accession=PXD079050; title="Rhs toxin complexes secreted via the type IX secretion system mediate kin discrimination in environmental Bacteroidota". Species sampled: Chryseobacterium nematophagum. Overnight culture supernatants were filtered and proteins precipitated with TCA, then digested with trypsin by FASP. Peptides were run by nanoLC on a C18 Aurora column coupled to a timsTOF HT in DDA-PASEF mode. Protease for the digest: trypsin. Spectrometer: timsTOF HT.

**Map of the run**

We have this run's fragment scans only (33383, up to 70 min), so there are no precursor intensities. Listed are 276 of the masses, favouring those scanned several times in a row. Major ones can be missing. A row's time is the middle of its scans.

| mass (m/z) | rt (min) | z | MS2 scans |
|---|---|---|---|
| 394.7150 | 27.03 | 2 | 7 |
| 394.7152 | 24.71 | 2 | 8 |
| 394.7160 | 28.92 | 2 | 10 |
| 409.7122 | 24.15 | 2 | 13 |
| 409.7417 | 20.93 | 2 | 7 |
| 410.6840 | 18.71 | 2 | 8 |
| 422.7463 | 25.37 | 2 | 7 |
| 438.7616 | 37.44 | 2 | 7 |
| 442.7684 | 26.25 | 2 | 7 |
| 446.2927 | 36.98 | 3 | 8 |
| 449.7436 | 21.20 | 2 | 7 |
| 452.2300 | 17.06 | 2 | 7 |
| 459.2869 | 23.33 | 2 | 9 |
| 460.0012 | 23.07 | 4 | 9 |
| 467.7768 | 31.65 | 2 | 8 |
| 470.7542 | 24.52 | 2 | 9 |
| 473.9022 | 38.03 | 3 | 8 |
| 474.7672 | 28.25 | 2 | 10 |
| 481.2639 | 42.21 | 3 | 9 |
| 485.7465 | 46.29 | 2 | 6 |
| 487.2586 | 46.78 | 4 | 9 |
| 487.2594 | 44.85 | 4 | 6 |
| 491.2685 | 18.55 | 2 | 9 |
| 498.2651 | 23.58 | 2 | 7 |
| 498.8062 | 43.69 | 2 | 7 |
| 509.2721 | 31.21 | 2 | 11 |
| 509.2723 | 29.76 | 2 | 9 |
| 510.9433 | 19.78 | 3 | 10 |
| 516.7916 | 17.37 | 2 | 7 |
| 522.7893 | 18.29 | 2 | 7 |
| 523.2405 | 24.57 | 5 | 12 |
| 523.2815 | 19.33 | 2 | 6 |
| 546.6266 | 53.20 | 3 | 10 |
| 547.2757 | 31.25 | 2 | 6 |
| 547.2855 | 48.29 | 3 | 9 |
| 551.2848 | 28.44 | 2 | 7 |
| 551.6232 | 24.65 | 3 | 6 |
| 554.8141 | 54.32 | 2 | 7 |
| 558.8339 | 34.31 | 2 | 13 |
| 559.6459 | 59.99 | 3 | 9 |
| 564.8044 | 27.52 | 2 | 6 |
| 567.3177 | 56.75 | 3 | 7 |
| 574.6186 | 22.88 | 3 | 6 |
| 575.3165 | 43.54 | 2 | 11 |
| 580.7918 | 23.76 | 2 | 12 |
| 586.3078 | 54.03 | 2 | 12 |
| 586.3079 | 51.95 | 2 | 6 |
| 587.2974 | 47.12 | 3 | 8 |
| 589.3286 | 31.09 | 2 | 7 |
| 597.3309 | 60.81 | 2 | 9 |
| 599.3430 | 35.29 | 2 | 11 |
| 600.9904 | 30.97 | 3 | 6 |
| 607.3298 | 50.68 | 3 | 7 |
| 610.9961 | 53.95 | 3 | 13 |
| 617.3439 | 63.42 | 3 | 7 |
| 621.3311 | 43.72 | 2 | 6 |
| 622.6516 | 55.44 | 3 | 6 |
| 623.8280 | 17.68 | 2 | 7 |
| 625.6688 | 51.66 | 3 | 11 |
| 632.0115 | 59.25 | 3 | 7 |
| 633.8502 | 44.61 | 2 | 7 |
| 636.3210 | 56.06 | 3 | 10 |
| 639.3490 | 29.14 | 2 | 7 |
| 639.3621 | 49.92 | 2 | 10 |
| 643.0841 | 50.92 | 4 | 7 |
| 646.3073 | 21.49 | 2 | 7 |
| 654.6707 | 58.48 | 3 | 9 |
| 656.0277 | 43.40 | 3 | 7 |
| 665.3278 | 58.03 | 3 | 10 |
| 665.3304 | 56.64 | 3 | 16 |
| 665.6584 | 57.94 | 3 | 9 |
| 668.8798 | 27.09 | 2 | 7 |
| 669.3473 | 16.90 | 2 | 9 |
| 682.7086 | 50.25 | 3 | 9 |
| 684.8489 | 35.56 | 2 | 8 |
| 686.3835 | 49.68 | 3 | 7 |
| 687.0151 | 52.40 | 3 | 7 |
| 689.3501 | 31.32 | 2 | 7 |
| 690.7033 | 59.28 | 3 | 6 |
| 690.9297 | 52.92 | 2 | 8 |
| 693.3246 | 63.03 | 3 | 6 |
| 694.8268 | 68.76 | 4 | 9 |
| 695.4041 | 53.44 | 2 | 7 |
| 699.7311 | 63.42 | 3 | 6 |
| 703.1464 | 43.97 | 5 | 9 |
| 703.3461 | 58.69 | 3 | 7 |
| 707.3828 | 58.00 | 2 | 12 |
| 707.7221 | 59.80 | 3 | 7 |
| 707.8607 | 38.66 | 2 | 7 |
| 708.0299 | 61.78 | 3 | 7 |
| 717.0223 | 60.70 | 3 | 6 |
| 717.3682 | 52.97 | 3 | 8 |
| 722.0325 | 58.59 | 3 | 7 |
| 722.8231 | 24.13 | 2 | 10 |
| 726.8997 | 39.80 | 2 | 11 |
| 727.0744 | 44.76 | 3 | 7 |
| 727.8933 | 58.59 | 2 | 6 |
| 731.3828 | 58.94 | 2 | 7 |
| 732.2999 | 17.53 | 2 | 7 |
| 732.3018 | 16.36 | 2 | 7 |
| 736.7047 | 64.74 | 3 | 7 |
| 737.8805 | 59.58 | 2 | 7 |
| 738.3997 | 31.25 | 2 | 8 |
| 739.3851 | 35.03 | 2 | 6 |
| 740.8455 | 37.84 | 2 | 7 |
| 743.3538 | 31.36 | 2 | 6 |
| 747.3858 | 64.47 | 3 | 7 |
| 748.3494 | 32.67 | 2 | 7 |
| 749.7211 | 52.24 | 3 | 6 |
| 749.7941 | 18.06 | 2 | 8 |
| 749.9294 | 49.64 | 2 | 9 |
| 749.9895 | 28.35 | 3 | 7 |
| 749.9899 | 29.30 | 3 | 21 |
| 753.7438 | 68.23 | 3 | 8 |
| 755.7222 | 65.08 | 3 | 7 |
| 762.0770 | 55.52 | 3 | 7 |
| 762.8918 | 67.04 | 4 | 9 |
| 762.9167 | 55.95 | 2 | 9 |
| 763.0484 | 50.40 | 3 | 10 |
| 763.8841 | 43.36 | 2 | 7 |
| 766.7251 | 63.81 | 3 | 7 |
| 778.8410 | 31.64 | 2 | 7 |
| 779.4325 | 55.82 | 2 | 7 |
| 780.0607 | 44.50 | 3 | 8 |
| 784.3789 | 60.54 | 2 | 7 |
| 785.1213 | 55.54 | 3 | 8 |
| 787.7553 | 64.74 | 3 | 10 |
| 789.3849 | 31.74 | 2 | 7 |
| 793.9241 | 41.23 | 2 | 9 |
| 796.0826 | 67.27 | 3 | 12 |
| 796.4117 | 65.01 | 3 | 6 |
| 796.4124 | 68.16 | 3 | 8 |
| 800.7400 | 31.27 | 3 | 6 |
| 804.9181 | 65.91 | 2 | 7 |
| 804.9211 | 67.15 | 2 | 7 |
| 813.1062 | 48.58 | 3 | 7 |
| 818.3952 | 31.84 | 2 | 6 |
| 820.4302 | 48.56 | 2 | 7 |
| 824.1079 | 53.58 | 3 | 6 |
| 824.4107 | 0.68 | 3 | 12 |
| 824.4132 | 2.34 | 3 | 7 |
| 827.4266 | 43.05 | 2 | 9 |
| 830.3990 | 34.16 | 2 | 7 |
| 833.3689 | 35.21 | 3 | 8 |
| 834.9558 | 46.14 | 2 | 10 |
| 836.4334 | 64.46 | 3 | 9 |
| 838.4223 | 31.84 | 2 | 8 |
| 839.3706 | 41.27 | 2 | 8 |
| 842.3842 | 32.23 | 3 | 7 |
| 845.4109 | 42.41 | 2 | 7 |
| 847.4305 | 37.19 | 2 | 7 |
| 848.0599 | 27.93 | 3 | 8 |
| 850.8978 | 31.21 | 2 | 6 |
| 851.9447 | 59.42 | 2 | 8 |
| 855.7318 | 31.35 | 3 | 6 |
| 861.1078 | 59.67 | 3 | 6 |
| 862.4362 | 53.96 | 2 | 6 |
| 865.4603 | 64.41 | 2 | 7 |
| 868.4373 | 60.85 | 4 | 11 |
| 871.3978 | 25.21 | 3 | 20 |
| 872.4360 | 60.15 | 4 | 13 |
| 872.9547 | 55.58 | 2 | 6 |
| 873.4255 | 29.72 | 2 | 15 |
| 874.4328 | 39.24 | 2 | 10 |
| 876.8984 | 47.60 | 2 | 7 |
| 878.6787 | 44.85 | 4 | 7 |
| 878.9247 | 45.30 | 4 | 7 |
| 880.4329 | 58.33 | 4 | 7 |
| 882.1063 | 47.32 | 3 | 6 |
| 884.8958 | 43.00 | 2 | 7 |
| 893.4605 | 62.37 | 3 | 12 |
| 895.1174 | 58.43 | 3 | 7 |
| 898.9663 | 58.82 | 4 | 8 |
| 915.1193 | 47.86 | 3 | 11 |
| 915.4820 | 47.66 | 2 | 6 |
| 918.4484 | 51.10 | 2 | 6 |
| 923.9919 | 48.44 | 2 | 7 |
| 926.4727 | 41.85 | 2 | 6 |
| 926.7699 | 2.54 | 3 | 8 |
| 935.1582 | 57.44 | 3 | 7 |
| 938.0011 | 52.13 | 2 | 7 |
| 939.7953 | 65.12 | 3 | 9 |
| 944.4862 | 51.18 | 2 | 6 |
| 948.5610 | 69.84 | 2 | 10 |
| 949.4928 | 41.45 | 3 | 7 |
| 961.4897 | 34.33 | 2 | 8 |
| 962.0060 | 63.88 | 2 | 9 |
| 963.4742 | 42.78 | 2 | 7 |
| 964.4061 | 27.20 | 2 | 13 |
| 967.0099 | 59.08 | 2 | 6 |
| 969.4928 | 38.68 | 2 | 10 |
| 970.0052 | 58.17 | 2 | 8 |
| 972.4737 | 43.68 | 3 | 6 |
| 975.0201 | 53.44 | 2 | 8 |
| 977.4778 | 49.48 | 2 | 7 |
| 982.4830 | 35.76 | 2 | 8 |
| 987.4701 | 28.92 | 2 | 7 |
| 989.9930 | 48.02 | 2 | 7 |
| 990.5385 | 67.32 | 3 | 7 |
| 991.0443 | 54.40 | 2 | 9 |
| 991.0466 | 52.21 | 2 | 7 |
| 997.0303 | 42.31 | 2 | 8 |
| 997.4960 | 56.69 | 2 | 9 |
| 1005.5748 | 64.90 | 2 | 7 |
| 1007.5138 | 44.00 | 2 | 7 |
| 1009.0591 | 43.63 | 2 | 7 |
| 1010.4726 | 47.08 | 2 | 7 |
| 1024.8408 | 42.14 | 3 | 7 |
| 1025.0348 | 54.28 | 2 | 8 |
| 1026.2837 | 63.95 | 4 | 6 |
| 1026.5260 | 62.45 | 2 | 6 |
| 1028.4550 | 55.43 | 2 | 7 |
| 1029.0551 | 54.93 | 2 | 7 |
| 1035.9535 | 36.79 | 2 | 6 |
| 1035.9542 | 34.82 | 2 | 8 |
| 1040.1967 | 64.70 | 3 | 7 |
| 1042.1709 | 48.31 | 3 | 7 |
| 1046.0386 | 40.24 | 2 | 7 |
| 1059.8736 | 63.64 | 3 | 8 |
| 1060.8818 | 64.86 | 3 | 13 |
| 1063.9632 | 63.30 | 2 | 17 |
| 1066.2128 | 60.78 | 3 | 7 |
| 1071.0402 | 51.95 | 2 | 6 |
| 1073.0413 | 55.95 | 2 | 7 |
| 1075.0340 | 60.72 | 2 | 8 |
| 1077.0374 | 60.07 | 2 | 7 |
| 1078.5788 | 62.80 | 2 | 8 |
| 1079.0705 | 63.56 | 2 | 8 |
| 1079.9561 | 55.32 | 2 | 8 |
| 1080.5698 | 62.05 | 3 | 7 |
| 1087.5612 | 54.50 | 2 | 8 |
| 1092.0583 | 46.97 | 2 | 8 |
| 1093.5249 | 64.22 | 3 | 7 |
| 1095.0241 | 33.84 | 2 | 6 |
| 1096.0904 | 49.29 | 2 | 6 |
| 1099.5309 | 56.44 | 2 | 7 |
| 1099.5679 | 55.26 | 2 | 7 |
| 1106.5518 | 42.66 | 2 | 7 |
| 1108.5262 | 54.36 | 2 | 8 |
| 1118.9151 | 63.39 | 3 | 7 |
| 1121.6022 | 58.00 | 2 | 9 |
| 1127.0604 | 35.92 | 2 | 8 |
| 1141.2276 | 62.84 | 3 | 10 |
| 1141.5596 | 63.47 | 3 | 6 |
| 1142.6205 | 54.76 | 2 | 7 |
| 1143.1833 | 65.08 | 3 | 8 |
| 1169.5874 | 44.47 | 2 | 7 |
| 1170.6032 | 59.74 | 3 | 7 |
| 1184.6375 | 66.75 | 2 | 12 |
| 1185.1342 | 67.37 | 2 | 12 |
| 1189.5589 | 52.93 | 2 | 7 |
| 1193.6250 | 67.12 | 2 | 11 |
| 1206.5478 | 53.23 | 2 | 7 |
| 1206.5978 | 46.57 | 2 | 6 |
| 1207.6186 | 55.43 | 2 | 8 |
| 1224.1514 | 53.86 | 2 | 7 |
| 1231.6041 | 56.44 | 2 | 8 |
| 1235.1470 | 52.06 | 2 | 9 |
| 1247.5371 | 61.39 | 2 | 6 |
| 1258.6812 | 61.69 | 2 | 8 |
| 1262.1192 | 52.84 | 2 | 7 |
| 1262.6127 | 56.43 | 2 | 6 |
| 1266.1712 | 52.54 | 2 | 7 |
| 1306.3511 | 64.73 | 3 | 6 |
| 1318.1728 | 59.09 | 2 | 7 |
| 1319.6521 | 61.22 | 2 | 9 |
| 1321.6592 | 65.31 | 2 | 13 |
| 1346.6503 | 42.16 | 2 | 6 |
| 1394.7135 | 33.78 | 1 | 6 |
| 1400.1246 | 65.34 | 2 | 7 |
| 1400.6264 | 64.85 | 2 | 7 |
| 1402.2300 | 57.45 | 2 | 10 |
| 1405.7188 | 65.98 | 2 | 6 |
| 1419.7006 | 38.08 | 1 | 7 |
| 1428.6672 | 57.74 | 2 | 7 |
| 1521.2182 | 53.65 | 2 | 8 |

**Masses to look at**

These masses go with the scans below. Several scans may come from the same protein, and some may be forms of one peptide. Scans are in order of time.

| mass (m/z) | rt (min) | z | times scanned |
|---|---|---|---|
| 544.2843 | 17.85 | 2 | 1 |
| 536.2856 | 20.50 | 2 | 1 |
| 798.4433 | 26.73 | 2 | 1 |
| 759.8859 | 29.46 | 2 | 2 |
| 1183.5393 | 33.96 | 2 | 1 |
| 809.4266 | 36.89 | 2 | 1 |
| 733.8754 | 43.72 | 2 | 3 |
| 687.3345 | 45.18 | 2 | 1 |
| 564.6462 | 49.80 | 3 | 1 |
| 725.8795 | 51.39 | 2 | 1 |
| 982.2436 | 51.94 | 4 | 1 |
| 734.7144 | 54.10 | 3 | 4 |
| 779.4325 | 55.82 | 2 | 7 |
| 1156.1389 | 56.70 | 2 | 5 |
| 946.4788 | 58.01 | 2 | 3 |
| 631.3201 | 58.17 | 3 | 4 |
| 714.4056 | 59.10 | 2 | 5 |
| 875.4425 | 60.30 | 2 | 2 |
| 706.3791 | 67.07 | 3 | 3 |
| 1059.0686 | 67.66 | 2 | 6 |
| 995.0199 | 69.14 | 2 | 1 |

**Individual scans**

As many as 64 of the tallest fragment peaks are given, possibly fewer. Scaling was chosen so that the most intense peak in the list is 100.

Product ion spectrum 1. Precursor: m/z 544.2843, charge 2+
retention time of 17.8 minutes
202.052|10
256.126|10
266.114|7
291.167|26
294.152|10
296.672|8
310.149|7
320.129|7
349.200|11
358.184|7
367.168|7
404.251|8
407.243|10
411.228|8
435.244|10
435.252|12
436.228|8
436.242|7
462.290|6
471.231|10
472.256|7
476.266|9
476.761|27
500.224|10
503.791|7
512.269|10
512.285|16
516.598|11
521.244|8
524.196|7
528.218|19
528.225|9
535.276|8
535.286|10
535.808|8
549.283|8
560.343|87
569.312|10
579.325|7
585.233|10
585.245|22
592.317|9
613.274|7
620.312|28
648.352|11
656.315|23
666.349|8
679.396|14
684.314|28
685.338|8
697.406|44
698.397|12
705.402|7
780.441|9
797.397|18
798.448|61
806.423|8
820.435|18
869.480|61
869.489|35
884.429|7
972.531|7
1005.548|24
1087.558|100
Candidate: AM(ox)ATHGVLSGK 0.99
Source protein: ribose-phosphate diphosphokinase (D1631_02560, A0A3M7TBM9)
What each peak is: y3 (291.167), y4 (404.251), y6 (560.343), y7 (697.406), y7++ (349.200), y8 (798.448), y9 (869.480), y9++ (435.244), b5 (528.225), b6 (585.245), b7 (684.314), b8 (797.397), b9 (884.429), b10++ (471.231), y7-H2O (679.396), y8-H2O (780.441), b6-CH4SO (521.244), b7-CH4SO (620.312), b9-CH4SO (820.435), a7 (656.315), p-CH4SO++ (512.285), p-H2O++ (535.276), p (1087.558), internal ATH (310.149), internal M(ox)AT (320.129), internal HGVL (407.243)

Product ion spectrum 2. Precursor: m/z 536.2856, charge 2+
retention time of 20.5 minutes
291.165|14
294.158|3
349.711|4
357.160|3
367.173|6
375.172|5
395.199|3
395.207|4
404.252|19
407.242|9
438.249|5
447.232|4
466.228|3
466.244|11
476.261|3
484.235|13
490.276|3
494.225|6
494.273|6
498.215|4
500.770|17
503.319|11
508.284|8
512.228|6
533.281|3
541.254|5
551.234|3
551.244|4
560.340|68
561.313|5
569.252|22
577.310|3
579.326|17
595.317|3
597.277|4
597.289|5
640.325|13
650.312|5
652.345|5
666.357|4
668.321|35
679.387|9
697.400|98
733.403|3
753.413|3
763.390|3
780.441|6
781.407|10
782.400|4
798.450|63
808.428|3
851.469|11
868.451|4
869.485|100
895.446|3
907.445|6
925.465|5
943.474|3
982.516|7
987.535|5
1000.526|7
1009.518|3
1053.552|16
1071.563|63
Against scan 1, the neutral mass is about 16.00 Da lighter. The peaks in common include that scan's y3, y4, y6, y7, y8 and y9. Shifted by that mass: scan 1's b5 to 512.228, b6 to 569.252, b7 to 668.321, b8 to 781.407, b9 to 868.451.
Candidate: AMATHGVLSGK 0.99
Source protein: ribose-phosphate diphosphokinase (D1631_02560, A0A3M7TBM9)
What each peak is: y3 (291.165), y4 (404.252), y5 (503.319), y6 (560.340), y7 (697.400), y8 (798.450), y9 (869.485), y10 (1000.526), y10++ (500.770), b4 (375.172), b5 (512.228), b6 (569.252), b7 (668.321), b8 (781.407), b9 (868.451), b10 (925.465), y7-H2O (679.387), y8-H2O (780.441), y9-H2O (851.469), y10-H2O (982.516), b4-H2O (357.160), b5-H2O (494.225), b6-H2O (551.244), b7-H2O (650.312), b8-H2O (763.390), b10-H2O (907.445), a5 (484.235), a6 (541.254), a7 (640.325), a8 (753.413), p (1071.563), internal HGV (294.158), internal ATHG (367.173), internal THGV (395.207), internal HGVL (407.242)

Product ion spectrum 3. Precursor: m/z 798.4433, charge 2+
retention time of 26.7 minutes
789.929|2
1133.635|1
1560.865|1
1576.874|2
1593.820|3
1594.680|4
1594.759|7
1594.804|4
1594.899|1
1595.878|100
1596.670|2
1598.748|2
Candidate: RVIVSTYQSVTGTGK 0.60 or anything else 0.40
Source protein: Aspartate-semialdehyde dehydrogenase (asd, A0A3M7LE45), if the peptide is right
What each peak is: b10 (1133.635), p-NH3++ (789.929), p (1595.878)

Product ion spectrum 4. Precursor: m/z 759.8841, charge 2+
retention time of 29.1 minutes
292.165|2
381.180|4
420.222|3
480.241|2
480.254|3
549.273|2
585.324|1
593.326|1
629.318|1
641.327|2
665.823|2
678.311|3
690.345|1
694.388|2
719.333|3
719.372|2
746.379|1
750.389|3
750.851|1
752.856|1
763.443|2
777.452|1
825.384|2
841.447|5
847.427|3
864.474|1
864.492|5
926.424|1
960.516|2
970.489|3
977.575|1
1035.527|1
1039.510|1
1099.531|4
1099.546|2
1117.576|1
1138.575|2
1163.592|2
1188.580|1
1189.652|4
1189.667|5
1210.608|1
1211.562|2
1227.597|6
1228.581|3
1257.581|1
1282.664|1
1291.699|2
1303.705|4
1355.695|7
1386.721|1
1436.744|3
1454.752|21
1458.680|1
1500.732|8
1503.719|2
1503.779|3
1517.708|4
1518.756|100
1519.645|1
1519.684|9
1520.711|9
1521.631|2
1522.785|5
Candidate: YKQEEFTIVSM(ox)K 0.99
Source protein: Aspartate-semialdehyde dehydrogenase (asd, A0A3M7LE45)
What each peak is: y3 (381.180), y4 (480.254), y5 (593.326), y6 (694.388), y7 (841.447), y8 (970.489), y9 (1099.531), y10 (1227.597), y11 (1355.695), b2 (292.165), b3 (420.222), b4 (549.273), b5 (678.311), b6 (825.384), b7 (926.424), b8 (1039.510), b9 (1138.575), y7-CH4SO (777.452), y10-CH4SO (1163.592), p (1518.756)

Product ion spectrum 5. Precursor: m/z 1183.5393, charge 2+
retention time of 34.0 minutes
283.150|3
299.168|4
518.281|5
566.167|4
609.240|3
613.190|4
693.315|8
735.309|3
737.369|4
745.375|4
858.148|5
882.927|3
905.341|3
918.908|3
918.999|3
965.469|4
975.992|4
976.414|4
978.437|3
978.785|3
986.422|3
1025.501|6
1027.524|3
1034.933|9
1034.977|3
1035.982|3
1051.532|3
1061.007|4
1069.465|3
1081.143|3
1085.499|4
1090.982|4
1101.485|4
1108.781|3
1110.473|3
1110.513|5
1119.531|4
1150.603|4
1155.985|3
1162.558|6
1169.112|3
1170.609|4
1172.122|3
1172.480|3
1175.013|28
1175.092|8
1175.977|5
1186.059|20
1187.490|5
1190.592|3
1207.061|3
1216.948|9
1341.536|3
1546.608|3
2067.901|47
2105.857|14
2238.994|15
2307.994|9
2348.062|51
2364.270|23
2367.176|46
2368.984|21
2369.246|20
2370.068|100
Candidate: NALPHC(cam)DVFGDDDYTKEEIK 0.90
Source protein: Aspartate-semialdehyde dehydrogenase (asd, A0A3M7LE45)
What each peak is: y4 (518.281), y8 (1025.501), y17 (2067.901), y18++ (1090.982), b3 (299.168), b6 (693.315), b12 (1341.536), b19++ (1110.473), b19-H2O++ (1101.485), p-NH3++ (1175.013)

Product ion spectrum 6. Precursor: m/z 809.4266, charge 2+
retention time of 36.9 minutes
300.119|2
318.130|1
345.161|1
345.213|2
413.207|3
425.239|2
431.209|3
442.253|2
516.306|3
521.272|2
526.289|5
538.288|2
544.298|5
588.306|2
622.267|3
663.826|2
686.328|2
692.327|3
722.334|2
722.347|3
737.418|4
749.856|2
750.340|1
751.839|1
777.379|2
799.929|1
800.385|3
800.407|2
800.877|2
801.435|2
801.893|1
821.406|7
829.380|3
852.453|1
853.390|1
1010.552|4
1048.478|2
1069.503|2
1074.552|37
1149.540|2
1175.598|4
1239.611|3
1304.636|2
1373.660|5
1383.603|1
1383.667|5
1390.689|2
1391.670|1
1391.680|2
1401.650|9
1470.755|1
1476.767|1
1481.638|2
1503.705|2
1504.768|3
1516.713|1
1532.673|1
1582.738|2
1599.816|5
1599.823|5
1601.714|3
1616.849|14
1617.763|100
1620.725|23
Candidate: ILSETPGVVVM(ox)DDVK 0.99
Source protein: Aspartate-semialdehyde dehydrogenase (asd, A0A3M7LE45)
What each peak is: y6 (722.334), y7 (821.406), y10 (1074.552), y11 (1175.598), y11++ (588.306), y12 (1304.636), y13 (1391.670), y14 (1504.768), b5 (544.298), y10-CH4SO (1010.552), y13-H2O (1373.660), b4-H2O (425.239), b5-H2O (526.289), a5 (516.306), internal SET-H2O (300.119), internal SET (318.130)

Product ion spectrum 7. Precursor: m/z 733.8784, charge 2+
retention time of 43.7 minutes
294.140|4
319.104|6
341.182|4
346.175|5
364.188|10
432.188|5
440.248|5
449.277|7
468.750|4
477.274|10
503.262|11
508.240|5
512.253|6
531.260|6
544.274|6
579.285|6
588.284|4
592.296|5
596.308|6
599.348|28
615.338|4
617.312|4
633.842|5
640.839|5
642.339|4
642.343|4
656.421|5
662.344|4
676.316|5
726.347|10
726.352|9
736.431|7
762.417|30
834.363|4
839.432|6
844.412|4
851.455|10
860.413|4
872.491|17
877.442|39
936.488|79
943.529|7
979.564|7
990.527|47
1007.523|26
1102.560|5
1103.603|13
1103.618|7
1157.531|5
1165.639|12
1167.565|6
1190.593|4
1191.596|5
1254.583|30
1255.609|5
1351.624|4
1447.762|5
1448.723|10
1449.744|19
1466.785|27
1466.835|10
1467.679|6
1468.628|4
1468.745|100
Candidate: VLSC(cam)APLFADVM(ox)K 0.99
Source protein: ribose-phosphate diphosphokinase (D1631_02560, A0A3M7TBM9)
What each peak is: y4 (508.240), y5 (579.285), y6 (726.347), y7 (839.432), y8 (936.488), y8++ (468.750), y9 (1007.523), y10 (1167.565), y11 (1254.583), b5 (531.260), y8-CH4SO (872.491), y9-CH4SO (943.529), y11-CH4SO (1190.593), a5 (503.262), internal SC(cam)A (319.104), internal LSC(cam)A (432.188), internal PLFAD (544.274), y11-CH4SO 13C (1191.596)
Likely co-fragmented peptide: ISYILDYPQNIK (2+), giving b3 (364.188), b4 (477.274), y5 (599.348), y6 (762.417), y7 (877.442), y8 (990.527), y9 (1103.603)

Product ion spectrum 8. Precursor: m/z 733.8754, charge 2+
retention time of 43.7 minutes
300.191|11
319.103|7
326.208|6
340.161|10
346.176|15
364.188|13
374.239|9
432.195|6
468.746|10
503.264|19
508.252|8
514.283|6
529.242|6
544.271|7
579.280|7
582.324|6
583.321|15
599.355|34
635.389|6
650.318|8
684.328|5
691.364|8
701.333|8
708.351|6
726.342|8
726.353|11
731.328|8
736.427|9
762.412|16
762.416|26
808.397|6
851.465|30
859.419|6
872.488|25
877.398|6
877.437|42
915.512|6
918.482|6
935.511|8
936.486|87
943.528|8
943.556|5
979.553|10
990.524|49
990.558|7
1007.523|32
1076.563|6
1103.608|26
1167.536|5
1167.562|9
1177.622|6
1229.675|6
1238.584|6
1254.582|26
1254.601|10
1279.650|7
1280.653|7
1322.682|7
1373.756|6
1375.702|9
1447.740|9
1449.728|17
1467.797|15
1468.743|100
Same precursor as scan 7 and at about the same time. Recurring here: scan 7's y5, y6, y8, y8++, y9, y10 and y11.
Candidate: VLSC(cam)APLFADVM(ox)K 0.99
Source protein: ribose-phosphate diphosphokinase (D1631_02560, A0A3M7TBM9)
What each peak is: y5 (579.280), y6 (726.353), y8 (936.486), y8++ (468.746), y9 (1007.523), y10 (1167.562), y11 (1254.582), b3 (300.191), y8-CH4SO (872.488), y8-H2O (918.482), y9-CH4SO (943.528)
Likely co-fragmented peptide: ISYILDYPQNIK (2+), giving b3 (364.188), y3 (374.239), y5 (599.355), y6 (762.416), y7 (877.437), y8 (990.524), y9 (1103.608)

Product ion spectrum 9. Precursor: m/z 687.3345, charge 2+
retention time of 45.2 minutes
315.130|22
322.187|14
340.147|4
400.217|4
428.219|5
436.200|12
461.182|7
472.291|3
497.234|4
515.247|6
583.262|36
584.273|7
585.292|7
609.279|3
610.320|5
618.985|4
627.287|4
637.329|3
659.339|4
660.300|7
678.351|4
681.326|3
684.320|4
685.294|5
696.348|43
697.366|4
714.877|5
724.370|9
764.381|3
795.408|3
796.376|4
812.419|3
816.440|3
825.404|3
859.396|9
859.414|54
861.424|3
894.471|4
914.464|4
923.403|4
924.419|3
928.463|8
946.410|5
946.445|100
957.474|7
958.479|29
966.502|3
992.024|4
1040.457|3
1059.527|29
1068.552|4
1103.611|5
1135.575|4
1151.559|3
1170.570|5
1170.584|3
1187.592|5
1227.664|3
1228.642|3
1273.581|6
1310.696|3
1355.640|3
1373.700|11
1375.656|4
Candidate: ADQLSYLFC(cam)TR 0.99
Source protein: ribose-phosphate diphosphokinase (D1631_02560, A0A3M7TBM9)
What each peak is: y3 (436.200), y4 (583.262), y5 (696.348), y6 (859.414), y7 (946.445), y8 (1059.527), y9 (1187.592), b3 (315.130), b4 (428.219), b5 (515.247), y5-H2O (678.351), y9-NH3 (1170.570), y9-H2O++ (585.292), b5-H2O (497.234), b6-H2O (660.300), a4 (400.217)

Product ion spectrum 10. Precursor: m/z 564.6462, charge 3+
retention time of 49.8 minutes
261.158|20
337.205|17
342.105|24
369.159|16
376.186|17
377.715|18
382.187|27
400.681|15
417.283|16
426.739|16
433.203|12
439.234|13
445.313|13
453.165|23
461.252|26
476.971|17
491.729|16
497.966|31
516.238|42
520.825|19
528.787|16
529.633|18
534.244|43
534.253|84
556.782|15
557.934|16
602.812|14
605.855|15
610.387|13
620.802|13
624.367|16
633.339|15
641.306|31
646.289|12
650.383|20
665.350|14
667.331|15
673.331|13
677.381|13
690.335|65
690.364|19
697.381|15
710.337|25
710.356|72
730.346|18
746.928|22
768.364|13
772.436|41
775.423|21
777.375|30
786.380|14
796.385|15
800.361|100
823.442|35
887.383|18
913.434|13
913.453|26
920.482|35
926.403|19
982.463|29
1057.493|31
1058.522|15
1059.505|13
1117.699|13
Candidate: IKVLSC(cam)APLFADVMK 0.60 or anything else 0.40
Source protein: ribose-phosphate diphosphokinase (D1631_02560, A0A3M7TBM9), if the peptide is right
What each peak is: y6 (710.356), y7 (823.442), y8 (920.482), b7 (772.436), y12-H2O++ (667.331), b7-H2O++ (377.715), b8-NH3++ (426.739)

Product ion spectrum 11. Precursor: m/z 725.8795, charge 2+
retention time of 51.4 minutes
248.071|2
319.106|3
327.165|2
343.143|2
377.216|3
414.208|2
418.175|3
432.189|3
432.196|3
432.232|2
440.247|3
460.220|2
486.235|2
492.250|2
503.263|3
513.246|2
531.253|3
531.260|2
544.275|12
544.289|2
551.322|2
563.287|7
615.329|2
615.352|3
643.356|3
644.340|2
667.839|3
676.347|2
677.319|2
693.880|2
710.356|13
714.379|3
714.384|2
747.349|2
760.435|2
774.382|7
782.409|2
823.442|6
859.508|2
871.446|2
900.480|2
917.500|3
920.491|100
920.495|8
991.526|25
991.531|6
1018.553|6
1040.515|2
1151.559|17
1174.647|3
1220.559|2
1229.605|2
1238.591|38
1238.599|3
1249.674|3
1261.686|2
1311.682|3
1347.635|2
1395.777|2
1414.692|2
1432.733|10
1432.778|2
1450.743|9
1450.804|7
Compared with scan 8, this peptide measures about 15.99 Da lighter. Moved by the same mass: that scan's y5 to 563.287, y6 to 710.356, y8 to 920.491, y9 to 991.526, y10 to 1151.559.
Candidate: VLSC(cam)APLFADVMK 0.99
Source protein: ribose-phosphate diphosphokinase (D1631_02560, A0A3M7TBM9)
What each peak is: y4 (492.250), y5 (563.287), y6 (710.356), y7 (823.442), y8 (920.491), y9 (991.526), y10 (1151.559), y11 (1238.591), y12++ (676.347), b4 (460.220), b5 (531.260), b5-H2O (513.246), a5 (503.263), p (1450.743), internal SC(cam) (248.071), internal SC(cam)A (319.106), internal LSC(cam)A (432.189), internal PLFAD (544.275)

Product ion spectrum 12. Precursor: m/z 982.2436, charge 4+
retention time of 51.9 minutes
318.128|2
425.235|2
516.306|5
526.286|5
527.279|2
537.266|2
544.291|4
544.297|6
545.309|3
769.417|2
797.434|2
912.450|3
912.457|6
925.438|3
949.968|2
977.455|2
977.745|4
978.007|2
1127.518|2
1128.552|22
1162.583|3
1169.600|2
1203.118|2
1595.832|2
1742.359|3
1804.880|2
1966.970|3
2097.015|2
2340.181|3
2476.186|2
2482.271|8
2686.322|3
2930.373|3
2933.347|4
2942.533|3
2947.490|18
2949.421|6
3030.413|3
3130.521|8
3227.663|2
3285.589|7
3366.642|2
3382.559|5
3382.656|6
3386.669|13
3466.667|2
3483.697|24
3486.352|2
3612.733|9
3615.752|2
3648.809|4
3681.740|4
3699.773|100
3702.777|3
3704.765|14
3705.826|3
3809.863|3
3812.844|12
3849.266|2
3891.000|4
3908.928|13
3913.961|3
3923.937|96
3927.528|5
Against scan 6, the neutral mass is about 2308.11 Da heavier. The peaks in common include scan 6's b5. Moved by the same mass, divided by the ion's charge: that scan's y6 to 3030.413 (y26 here), y10 to 3382.656 (y30 here), y11 to 3483.697 (y31 here), y11++ to 1742.359 (y31++ here), y12 to 3612.733 (y32 here).
Candidate: ILSETPGVVVMDDVKNNQYPMPLYSEGKDEVFVGR 0.90
Source protein: Aspartate-semialdehyde dehydrogenase (asd, A0A3M7LE45)
What each peak is: y16++ (912.450), y26 (3030.413), y29 (3285.589), y30 (3382.656), y31 (3483.697), y31++ (1742.359), y32 (3612.733), y33 (3699.773), y34 (3812.844), b5 (544.297), b8 (797.434), y18-H2O (2097.015), y31-NH3 (3466.667), y33-H2O (3681.740), b4-H2O (425.235), b5-H2O (526.286), b24-H2O (2686.322), a5 (516.306), p-H2O++++ (977.745), internal SET (318.128)

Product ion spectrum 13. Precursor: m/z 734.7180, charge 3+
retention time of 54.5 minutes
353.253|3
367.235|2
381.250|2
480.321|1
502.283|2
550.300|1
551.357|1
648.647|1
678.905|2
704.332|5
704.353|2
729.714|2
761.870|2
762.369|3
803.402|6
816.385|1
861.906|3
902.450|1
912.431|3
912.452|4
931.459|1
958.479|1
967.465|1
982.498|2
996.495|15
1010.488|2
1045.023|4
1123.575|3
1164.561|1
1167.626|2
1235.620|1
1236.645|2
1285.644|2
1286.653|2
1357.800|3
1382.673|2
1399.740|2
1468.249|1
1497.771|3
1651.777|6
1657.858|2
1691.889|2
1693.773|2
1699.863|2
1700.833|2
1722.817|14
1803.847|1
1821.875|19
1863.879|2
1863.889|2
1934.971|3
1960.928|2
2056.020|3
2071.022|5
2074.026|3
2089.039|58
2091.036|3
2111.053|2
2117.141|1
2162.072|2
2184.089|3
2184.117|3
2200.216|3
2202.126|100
Candidate: IPKYWKFVDEFPM(ox)TISGK 0.35 or anything else 0.65
Source protein: AMP-binding protein (D1632_06395, A0A3M7LB57), if the peptide is right
What each peak is: y14 (1700.833), y15 (1863.889), y16++ (996.495), y17 (2089.039), y17++ (1045.023), b17 (2056.020), y17-H2O (2071.022), p (2202.126)

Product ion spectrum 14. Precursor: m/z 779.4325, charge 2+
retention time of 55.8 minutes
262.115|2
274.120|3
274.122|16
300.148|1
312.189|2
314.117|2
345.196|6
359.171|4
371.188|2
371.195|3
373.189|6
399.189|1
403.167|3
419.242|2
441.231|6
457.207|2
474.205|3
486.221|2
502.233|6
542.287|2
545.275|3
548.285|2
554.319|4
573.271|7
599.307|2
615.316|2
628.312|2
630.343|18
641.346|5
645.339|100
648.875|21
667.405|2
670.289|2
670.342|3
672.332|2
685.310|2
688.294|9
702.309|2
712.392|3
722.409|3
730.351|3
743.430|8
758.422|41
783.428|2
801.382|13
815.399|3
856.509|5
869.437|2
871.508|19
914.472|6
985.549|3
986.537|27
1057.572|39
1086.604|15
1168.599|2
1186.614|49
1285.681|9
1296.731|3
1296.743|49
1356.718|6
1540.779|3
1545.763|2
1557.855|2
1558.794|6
Candidate: NFPITELIPVASEK 0.99
Source protein: Aspartate-semialdehyde dehydrogenase (asd, A0A3M7LE45)
What each peak is: y6 (630.343), y7 (743.430), y8 (856.509), y9 (985.549), y10 (1086.604), y12 (1296.743), y12++ (648.875), y13++ (722.409), b2 (262.115), b3 (359.171), b6-NH3 (685.310), p (1557.855), internal PIT (312.189), internal PITE (441.231), internal PITEL (554.319), internal PITELI (667.405)

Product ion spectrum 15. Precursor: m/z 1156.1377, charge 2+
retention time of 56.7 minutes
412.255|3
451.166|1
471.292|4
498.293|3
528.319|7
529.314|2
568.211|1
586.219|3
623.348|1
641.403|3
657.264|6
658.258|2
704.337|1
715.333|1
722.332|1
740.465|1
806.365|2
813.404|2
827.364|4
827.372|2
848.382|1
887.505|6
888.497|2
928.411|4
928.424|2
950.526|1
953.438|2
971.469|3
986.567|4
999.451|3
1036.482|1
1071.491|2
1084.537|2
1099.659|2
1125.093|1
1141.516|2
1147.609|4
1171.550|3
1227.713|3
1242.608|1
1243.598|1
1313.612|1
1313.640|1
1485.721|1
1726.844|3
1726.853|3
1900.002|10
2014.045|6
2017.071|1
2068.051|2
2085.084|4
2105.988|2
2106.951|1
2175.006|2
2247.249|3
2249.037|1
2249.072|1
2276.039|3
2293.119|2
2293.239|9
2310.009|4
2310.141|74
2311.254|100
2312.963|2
Candidate: IIANPNC(cam)STIQLVM(ox)VLGPLNK 0.99
Source protein: Aspartate-semialdehyde dehydrogenase (asd, A0A3M7LE45)
What each peak is: y4 (471.292), y5 (528.319), y6 (641.403), y7 (740.465), y8 (887.505), y9 (986.567), y10 (1099.659), y11 (1227.713), y17 (1900.002), y18 (2014.045), y19 (2085.084), b4 (412.255), b6 (623.348), b9 (971.469), b10 (1084.537), y19-NH3 (2068.051), b9-H2O (953.438), p-NH3++ (1147.609), p (2311.254)

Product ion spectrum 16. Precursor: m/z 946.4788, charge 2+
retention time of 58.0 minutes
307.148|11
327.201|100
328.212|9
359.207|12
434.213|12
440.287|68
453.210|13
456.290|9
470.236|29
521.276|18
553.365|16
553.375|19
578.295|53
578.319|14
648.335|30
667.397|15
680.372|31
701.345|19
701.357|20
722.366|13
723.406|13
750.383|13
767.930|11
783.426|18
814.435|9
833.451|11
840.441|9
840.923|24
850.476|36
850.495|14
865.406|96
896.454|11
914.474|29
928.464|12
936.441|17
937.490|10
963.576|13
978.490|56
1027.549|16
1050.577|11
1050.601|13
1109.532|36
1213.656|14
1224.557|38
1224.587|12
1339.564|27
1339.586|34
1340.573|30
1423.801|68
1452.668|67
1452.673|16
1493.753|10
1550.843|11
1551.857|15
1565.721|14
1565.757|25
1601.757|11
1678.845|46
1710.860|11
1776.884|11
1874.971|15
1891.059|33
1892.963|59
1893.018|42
Candidate: NVILIDDMIDTAGTLC(cam)K 0.99
Source protein: ribose-phosphate diphosphokinase (D1631_02560, A0A3M7TBM9)
What each peak is: y2 (307.148), y4 (521.276), y5 (578.295), y7 (750.383), y8 (865.406), y9 (978.490), y10 (1109.532), y11 (1224.557), y12 (1339.586), y13 (1452.673), y14 (1565.757), y15 (1678.845), b3 (327.201), b4 (440.287), b5 (553.375), b7 (783.426), b8 (914.474), b9 (1027.549), b8-H2O (896.454)
Likely co-fragmented peptide: NLNQPLYSLGITGVFTR (2+), giving b4 (470.236), b6 (680.372), y8 (850.476), y10 (1050.601), b11 (1213.656), y13 (1423.801), y14 (1551.857)

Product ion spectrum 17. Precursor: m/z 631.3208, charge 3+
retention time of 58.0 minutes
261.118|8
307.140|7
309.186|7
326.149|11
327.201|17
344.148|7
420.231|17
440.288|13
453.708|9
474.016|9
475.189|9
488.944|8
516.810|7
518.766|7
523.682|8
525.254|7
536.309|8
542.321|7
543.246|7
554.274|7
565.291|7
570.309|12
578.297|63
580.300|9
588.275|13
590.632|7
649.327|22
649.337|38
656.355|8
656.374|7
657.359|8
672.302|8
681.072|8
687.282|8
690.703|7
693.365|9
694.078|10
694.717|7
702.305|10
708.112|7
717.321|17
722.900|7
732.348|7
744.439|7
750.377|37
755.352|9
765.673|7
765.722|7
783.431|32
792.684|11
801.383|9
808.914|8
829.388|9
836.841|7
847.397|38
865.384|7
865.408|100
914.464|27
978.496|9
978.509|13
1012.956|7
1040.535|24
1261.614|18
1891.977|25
The same neutral mass as scan 16, at another charge and at about the same time. Recurring here: that scan's b4, b7, b8, y2, y5, y7, y8 and y9.
Candidate: NVILIDDMIDTAGTLC(cam)K 0.99
Source protein: ribose-phosphate diphosphokinase (D1631_02560, A0A3M7TBM9)
What each peak is: y2 (307.140), y3 (420.231), y5 (578.297), y6 (649.337), y7 (750.377), y8 (865.408), y9 (978.496), b3 (327.201), b4 (440.288), b7 (783.431), b8 (914.464), y8-H2O (847.397), internal IDD (344.148), internal IDDM (475.189)

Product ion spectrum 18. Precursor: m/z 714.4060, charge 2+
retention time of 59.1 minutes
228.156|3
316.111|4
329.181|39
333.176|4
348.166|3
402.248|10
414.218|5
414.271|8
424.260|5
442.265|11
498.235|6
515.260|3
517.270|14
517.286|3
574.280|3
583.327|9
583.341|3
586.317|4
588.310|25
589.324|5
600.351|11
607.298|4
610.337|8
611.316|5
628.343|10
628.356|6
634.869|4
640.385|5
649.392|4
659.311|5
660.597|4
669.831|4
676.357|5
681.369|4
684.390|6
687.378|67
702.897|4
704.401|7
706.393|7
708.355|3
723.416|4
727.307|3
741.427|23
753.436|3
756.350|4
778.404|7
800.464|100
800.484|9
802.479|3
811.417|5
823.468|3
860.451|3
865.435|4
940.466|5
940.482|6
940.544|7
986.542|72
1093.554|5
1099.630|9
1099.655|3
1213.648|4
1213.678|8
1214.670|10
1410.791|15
Candidate: TLNLWIVADNLR 0.99
Source protein: Aspartate-semialdehyde dehydrogenase (asd, A0A3M7LE45)
What each peak is: y3 (402.248), y4 (517.270), y5 (588.310), y6 (687.378), y7 (800.464), y8 (986.542), y9 (1099.630), y10 (1213.678), b3 (329.181), b4 (442.265), b5 (628.343), b6 (741.427), b4-H2O (424.260), b5-H2O (610.337), b5-NH3 (611.316), b6-H2O (723.416), b7-NH3 (823.468), a4 (414.271), a5 (600.351)

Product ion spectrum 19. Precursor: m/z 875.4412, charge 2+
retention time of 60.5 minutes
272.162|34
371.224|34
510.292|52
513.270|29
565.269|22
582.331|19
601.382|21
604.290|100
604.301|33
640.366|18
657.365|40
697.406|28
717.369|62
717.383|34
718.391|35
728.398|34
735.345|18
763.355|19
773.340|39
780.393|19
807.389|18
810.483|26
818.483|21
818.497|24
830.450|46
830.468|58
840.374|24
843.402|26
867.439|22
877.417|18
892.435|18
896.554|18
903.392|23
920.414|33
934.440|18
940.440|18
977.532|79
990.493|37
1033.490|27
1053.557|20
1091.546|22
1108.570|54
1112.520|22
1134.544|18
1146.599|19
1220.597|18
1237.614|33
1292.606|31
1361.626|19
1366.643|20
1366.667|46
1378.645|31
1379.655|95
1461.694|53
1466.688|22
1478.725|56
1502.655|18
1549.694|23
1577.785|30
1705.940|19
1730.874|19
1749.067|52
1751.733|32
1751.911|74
Candidate: ANVVEEMFLIGDVEGK 0.90
Source protein: ribose-phosphate diphosphokinase (D1631_02560, A0A3M7TBM9)
What each peak is: y6 (604.290), y7 (717.383), y8 (830.468), y9 (977.532), y10 (1108.570), y11 (1237.614), y12 (1366.667), b5 (513.270), b7 (773.340), b8 (920.414), b9 (1033.490), b10 (1146.599), y10-NH3 (1091.546), y11-NH3 (1220.597), b8-NH3 (903.392)

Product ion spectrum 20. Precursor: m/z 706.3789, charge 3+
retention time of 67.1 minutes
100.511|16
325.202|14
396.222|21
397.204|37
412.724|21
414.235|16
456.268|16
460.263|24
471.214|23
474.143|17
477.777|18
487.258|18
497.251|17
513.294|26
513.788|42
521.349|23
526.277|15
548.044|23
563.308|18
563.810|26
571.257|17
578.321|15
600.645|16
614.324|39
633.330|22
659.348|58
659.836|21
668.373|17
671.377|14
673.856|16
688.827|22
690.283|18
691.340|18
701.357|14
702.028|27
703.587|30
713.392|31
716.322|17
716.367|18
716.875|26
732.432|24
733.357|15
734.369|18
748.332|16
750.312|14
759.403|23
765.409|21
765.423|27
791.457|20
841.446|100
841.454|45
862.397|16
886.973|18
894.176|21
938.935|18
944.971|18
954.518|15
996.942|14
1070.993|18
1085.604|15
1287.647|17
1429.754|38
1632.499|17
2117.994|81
Candidate: KGAATNAVQIAEYIVENNLV 0.90
Source protein: Aspartate-semialdehyde dehydrogenase (asd, A0A3M7LE45)
What each peak is: b7 (614.324), b8 (713.392), b9 (841.454), b10 (954.518), b10++ (477.777), b11++ (513.294), b13++ (659.348), b15++ (765.423), b17++ (886.973), b9-NH3++ (412.724)

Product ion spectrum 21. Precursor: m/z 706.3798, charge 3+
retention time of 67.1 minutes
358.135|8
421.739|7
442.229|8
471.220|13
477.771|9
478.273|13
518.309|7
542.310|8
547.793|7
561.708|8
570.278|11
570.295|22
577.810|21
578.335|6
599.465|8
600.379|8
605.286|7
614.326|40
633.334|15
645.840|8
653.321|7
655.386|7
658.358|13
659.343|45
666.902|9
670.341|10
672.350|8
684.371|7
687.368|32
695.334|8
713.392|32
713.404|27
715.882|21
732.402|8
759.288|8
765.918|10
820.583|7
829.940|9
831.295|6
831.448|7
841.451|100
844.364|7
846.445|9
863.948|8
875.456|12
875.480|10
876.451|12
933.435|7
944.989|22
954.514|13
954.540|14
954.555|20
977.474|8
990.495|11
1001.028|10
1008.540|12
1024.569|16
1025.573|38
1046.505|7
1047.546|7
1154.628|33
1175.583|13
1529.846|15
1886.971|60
Same precursor as scan 20 and at about the same time. Recurring here: scan 20's b7, b8, b9, b10, b10++ and b13++.
Candidate: KGAATNAVQIAEYIVENNLV 0.99
Source protein: Aspartate-semialdehyde dehydrogenase (asd, A0A3M7LE45)
What each peak is: y6 (687.368), b7 (614.326), b8 (713.392), b9 (841.451), b10 (954.540), b10++ (477.771), b11 (1025.573), b12++ (577.810), b13++ (659.343), b14++ (715.882), b16++ (829.940), b18 (1886.971), y4-NH3 (442.229), y6-NH3 (670.341), b11-NH3 (1008.540), internal ENN (358.135), internal ENNL (471.220)

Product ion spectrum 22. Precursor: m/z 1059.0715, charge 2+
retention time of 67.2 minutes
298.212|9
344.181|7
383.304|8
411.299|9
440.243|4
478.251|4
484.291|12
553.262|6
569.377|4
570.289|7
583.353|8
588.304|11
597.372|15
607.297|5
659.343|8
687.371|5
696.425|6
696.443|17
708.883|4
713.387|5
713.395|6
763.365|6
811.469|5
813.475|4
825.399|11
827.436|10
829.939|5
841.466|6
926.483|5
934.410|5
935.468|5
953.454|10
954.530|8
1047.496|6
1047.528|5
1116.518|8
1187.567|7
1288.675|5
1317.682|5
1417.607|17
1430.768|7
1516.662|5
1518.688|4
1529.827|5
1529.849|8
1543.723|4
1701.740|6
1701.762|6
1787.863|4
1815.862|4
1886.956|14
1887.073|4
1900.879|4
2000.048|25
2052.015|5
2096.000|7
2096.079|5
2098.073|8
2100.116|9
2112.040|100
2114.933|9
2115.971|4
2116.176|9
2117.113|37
Same neutral mass as scan 21, in a different charge state and at about the same time. Shared peaks include scan 21's b8, b9, b10, b13++, b16++, b18 and y6.
Candidate: KGAATNAVQIAEYIVENNLV 0.90
Source protein: Aspartate-semialdehyde dehydrogenase (asd, A0A3M7LE45)
What each peak is: y5 (588.304), y6 (687.371), b8 (713.395), b9 (841.466), b10 (954.530), b13 (1317.682), b13++ (659.343), b14 (1430.768), b15 (1529.827), b16++ (829.939), b18 (1886.956), b19 (2000.048), y5-H2O (570.289), b18-NH3++ (935.468)

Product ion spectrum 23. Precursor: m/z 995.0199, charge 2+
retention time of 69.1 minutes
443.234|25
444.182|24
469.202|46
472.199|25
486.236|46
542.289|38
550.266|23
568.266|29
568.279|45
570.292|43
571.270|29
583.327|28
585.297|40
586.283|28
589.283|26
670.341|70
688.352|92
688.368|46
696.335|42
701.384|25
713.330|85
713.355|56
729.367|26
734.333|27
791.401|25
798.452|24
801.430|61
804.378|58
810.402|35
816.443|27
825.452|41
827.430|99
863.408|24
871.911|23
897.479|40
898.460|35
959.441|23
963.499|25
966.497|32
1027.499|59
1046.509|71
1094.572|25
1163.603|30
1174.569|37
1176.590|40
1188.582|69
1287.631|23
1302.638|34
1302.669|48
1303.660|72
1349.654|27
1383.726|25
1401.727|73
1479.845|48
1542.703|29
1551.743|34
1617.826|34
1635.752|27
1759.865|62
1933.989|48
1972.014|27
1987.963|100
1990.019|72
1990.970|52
Against scan 20, the neutral mass is about 128.09 Da lighter. Shifted by that mass: scan 20's b7 to 486.236 (b6 here), b8 to 585.297 (b7 here), b9 to 713.355 (b8 here).
Candidate: GAATNAVQIAEYIVENNLV 0.90
Source protein: Aspartate-semialdehyde dehydrogenase (asd, A0A3M7LE45)
What each peak is: y8 (963.499), y10 (1163.603), b6 (486.236), b7 (585.297), b8 (713.355), b10 (897.479), b13 (1302.669), b14 (1401.727), y5-H2O (570.292), y5-NH3 (571.270), y6-NH3 (670.341), b6-NH3 (469.202), b7-NH3 (568.279), b8-NH3 (696.335), b14-H2O (1383.726)

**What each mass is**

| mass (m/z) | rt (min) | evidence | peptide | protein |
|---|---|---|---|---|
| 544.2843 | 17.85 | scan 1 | AM(ox)ATHGVLSGK | ribose-phosphate diphosphokinase (A0A3M7TBM9) |
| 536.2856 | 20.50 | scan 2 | AMATHGVLSGK | ribose-phosphate diphosphokinase (A0A3M7TBM9) |
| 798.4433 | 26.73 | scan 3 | RVIVSTYQSVTGTGK (uncertain) | asd, if the peptide is right |
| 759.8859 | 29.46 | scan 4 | YKQEEFTIVSM(ox)K | asd |
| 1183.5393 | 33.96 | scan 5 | NALPHC(cam)DVFGDDDYTKEEIK | asd |
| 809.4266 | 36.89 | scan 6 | ILSETPGVVVM(ox)DDVK | asd |
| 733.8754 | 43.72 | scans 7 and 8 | VLSC(cam)APLFADVM(ox)K | ribose-phosphate diphosphokinase (A0A3M7TBM9) |
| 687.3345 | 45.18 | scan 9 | ADQLSYLFC(cam)TR | ribose-phosphate diphosphokinase (A0A3M7TBM9) |
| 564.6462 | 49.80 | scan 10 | IKVLSC(cam)APLFADVMK (uncertain) | ribose-phosphate diphosphokinase (A0A3M7TBM9), if the peptide is right |
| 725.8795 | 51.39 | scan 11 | VLSC(cam)APLFADVMK | ribose-phosphate diphosphokinase (A0A3M7TBM9) |
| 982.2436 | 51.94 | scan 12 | ILSETPGVVVMDDVKNNQYPMPLYSEGKDEVFVGR | asd |
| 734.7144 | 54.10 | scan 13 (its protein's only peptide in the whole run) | IPKYWKFVDEFPM(ox)TISGK (only a guess) | AMP-binding protein (A0A3M7LB57), if the peptide is right (rests on one peptide) |
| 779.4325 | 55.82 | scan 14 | NFPITELIPVASEK | asd |
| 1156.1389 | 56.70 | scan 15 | IIANPNC(cam)STIQLVM(ox)VLGPLNK | asd |
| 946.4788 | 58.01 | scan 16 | NVILIDDMIDTAGTLC(cam)K | ribose-phosphate diphosphokinase (A0A3M7TBM9) |
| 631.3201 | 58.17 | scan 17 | NVILIDDMIDTAGTLC(cam)K | ribose-phosphate diphosphokinase (A0A3M7TBM9) |
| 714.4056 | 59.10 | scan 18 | TLNLWIVADNLR | asd |
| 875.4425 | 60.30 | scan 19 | ANVVEEMFLIGDVEGK | ribose-phosphate diphosphokinase (A0A3M7TBM9) |
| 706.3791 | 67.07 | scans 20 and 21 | KGAATNAVQIAEYIVENNLV | asd |
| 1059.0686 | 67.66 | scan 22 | KGAATNAVQIAEYIVENNLV | asd |
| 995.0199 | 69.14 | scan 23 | GAATNAVQIAEYIVENNLV | asd |

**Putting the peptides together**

- Scans 1, 2, 7, 8, 9, 11, 16, 17 and 19: 5 peptides of ribose-phosphate diphosphokinase (D1631_02560, A0A3M7TBM9). These scans cover residues 2-12, 198-230, 245-255 and 286-298 of its 312 residues. Scan 10 may belong here too.
- Scans 4, 5, 6, 12, 14, 15, 18, 20, 21, 22 and 23: 9 peptides of Aspartate-semialdehyde dehydrogenase (asd, A0A3M7LE45). These scans cover residues 24-37, 45-56, 120-140, 187-206, 255-289 and 299-330 of its 330 residues. Scan 3 may belong here too.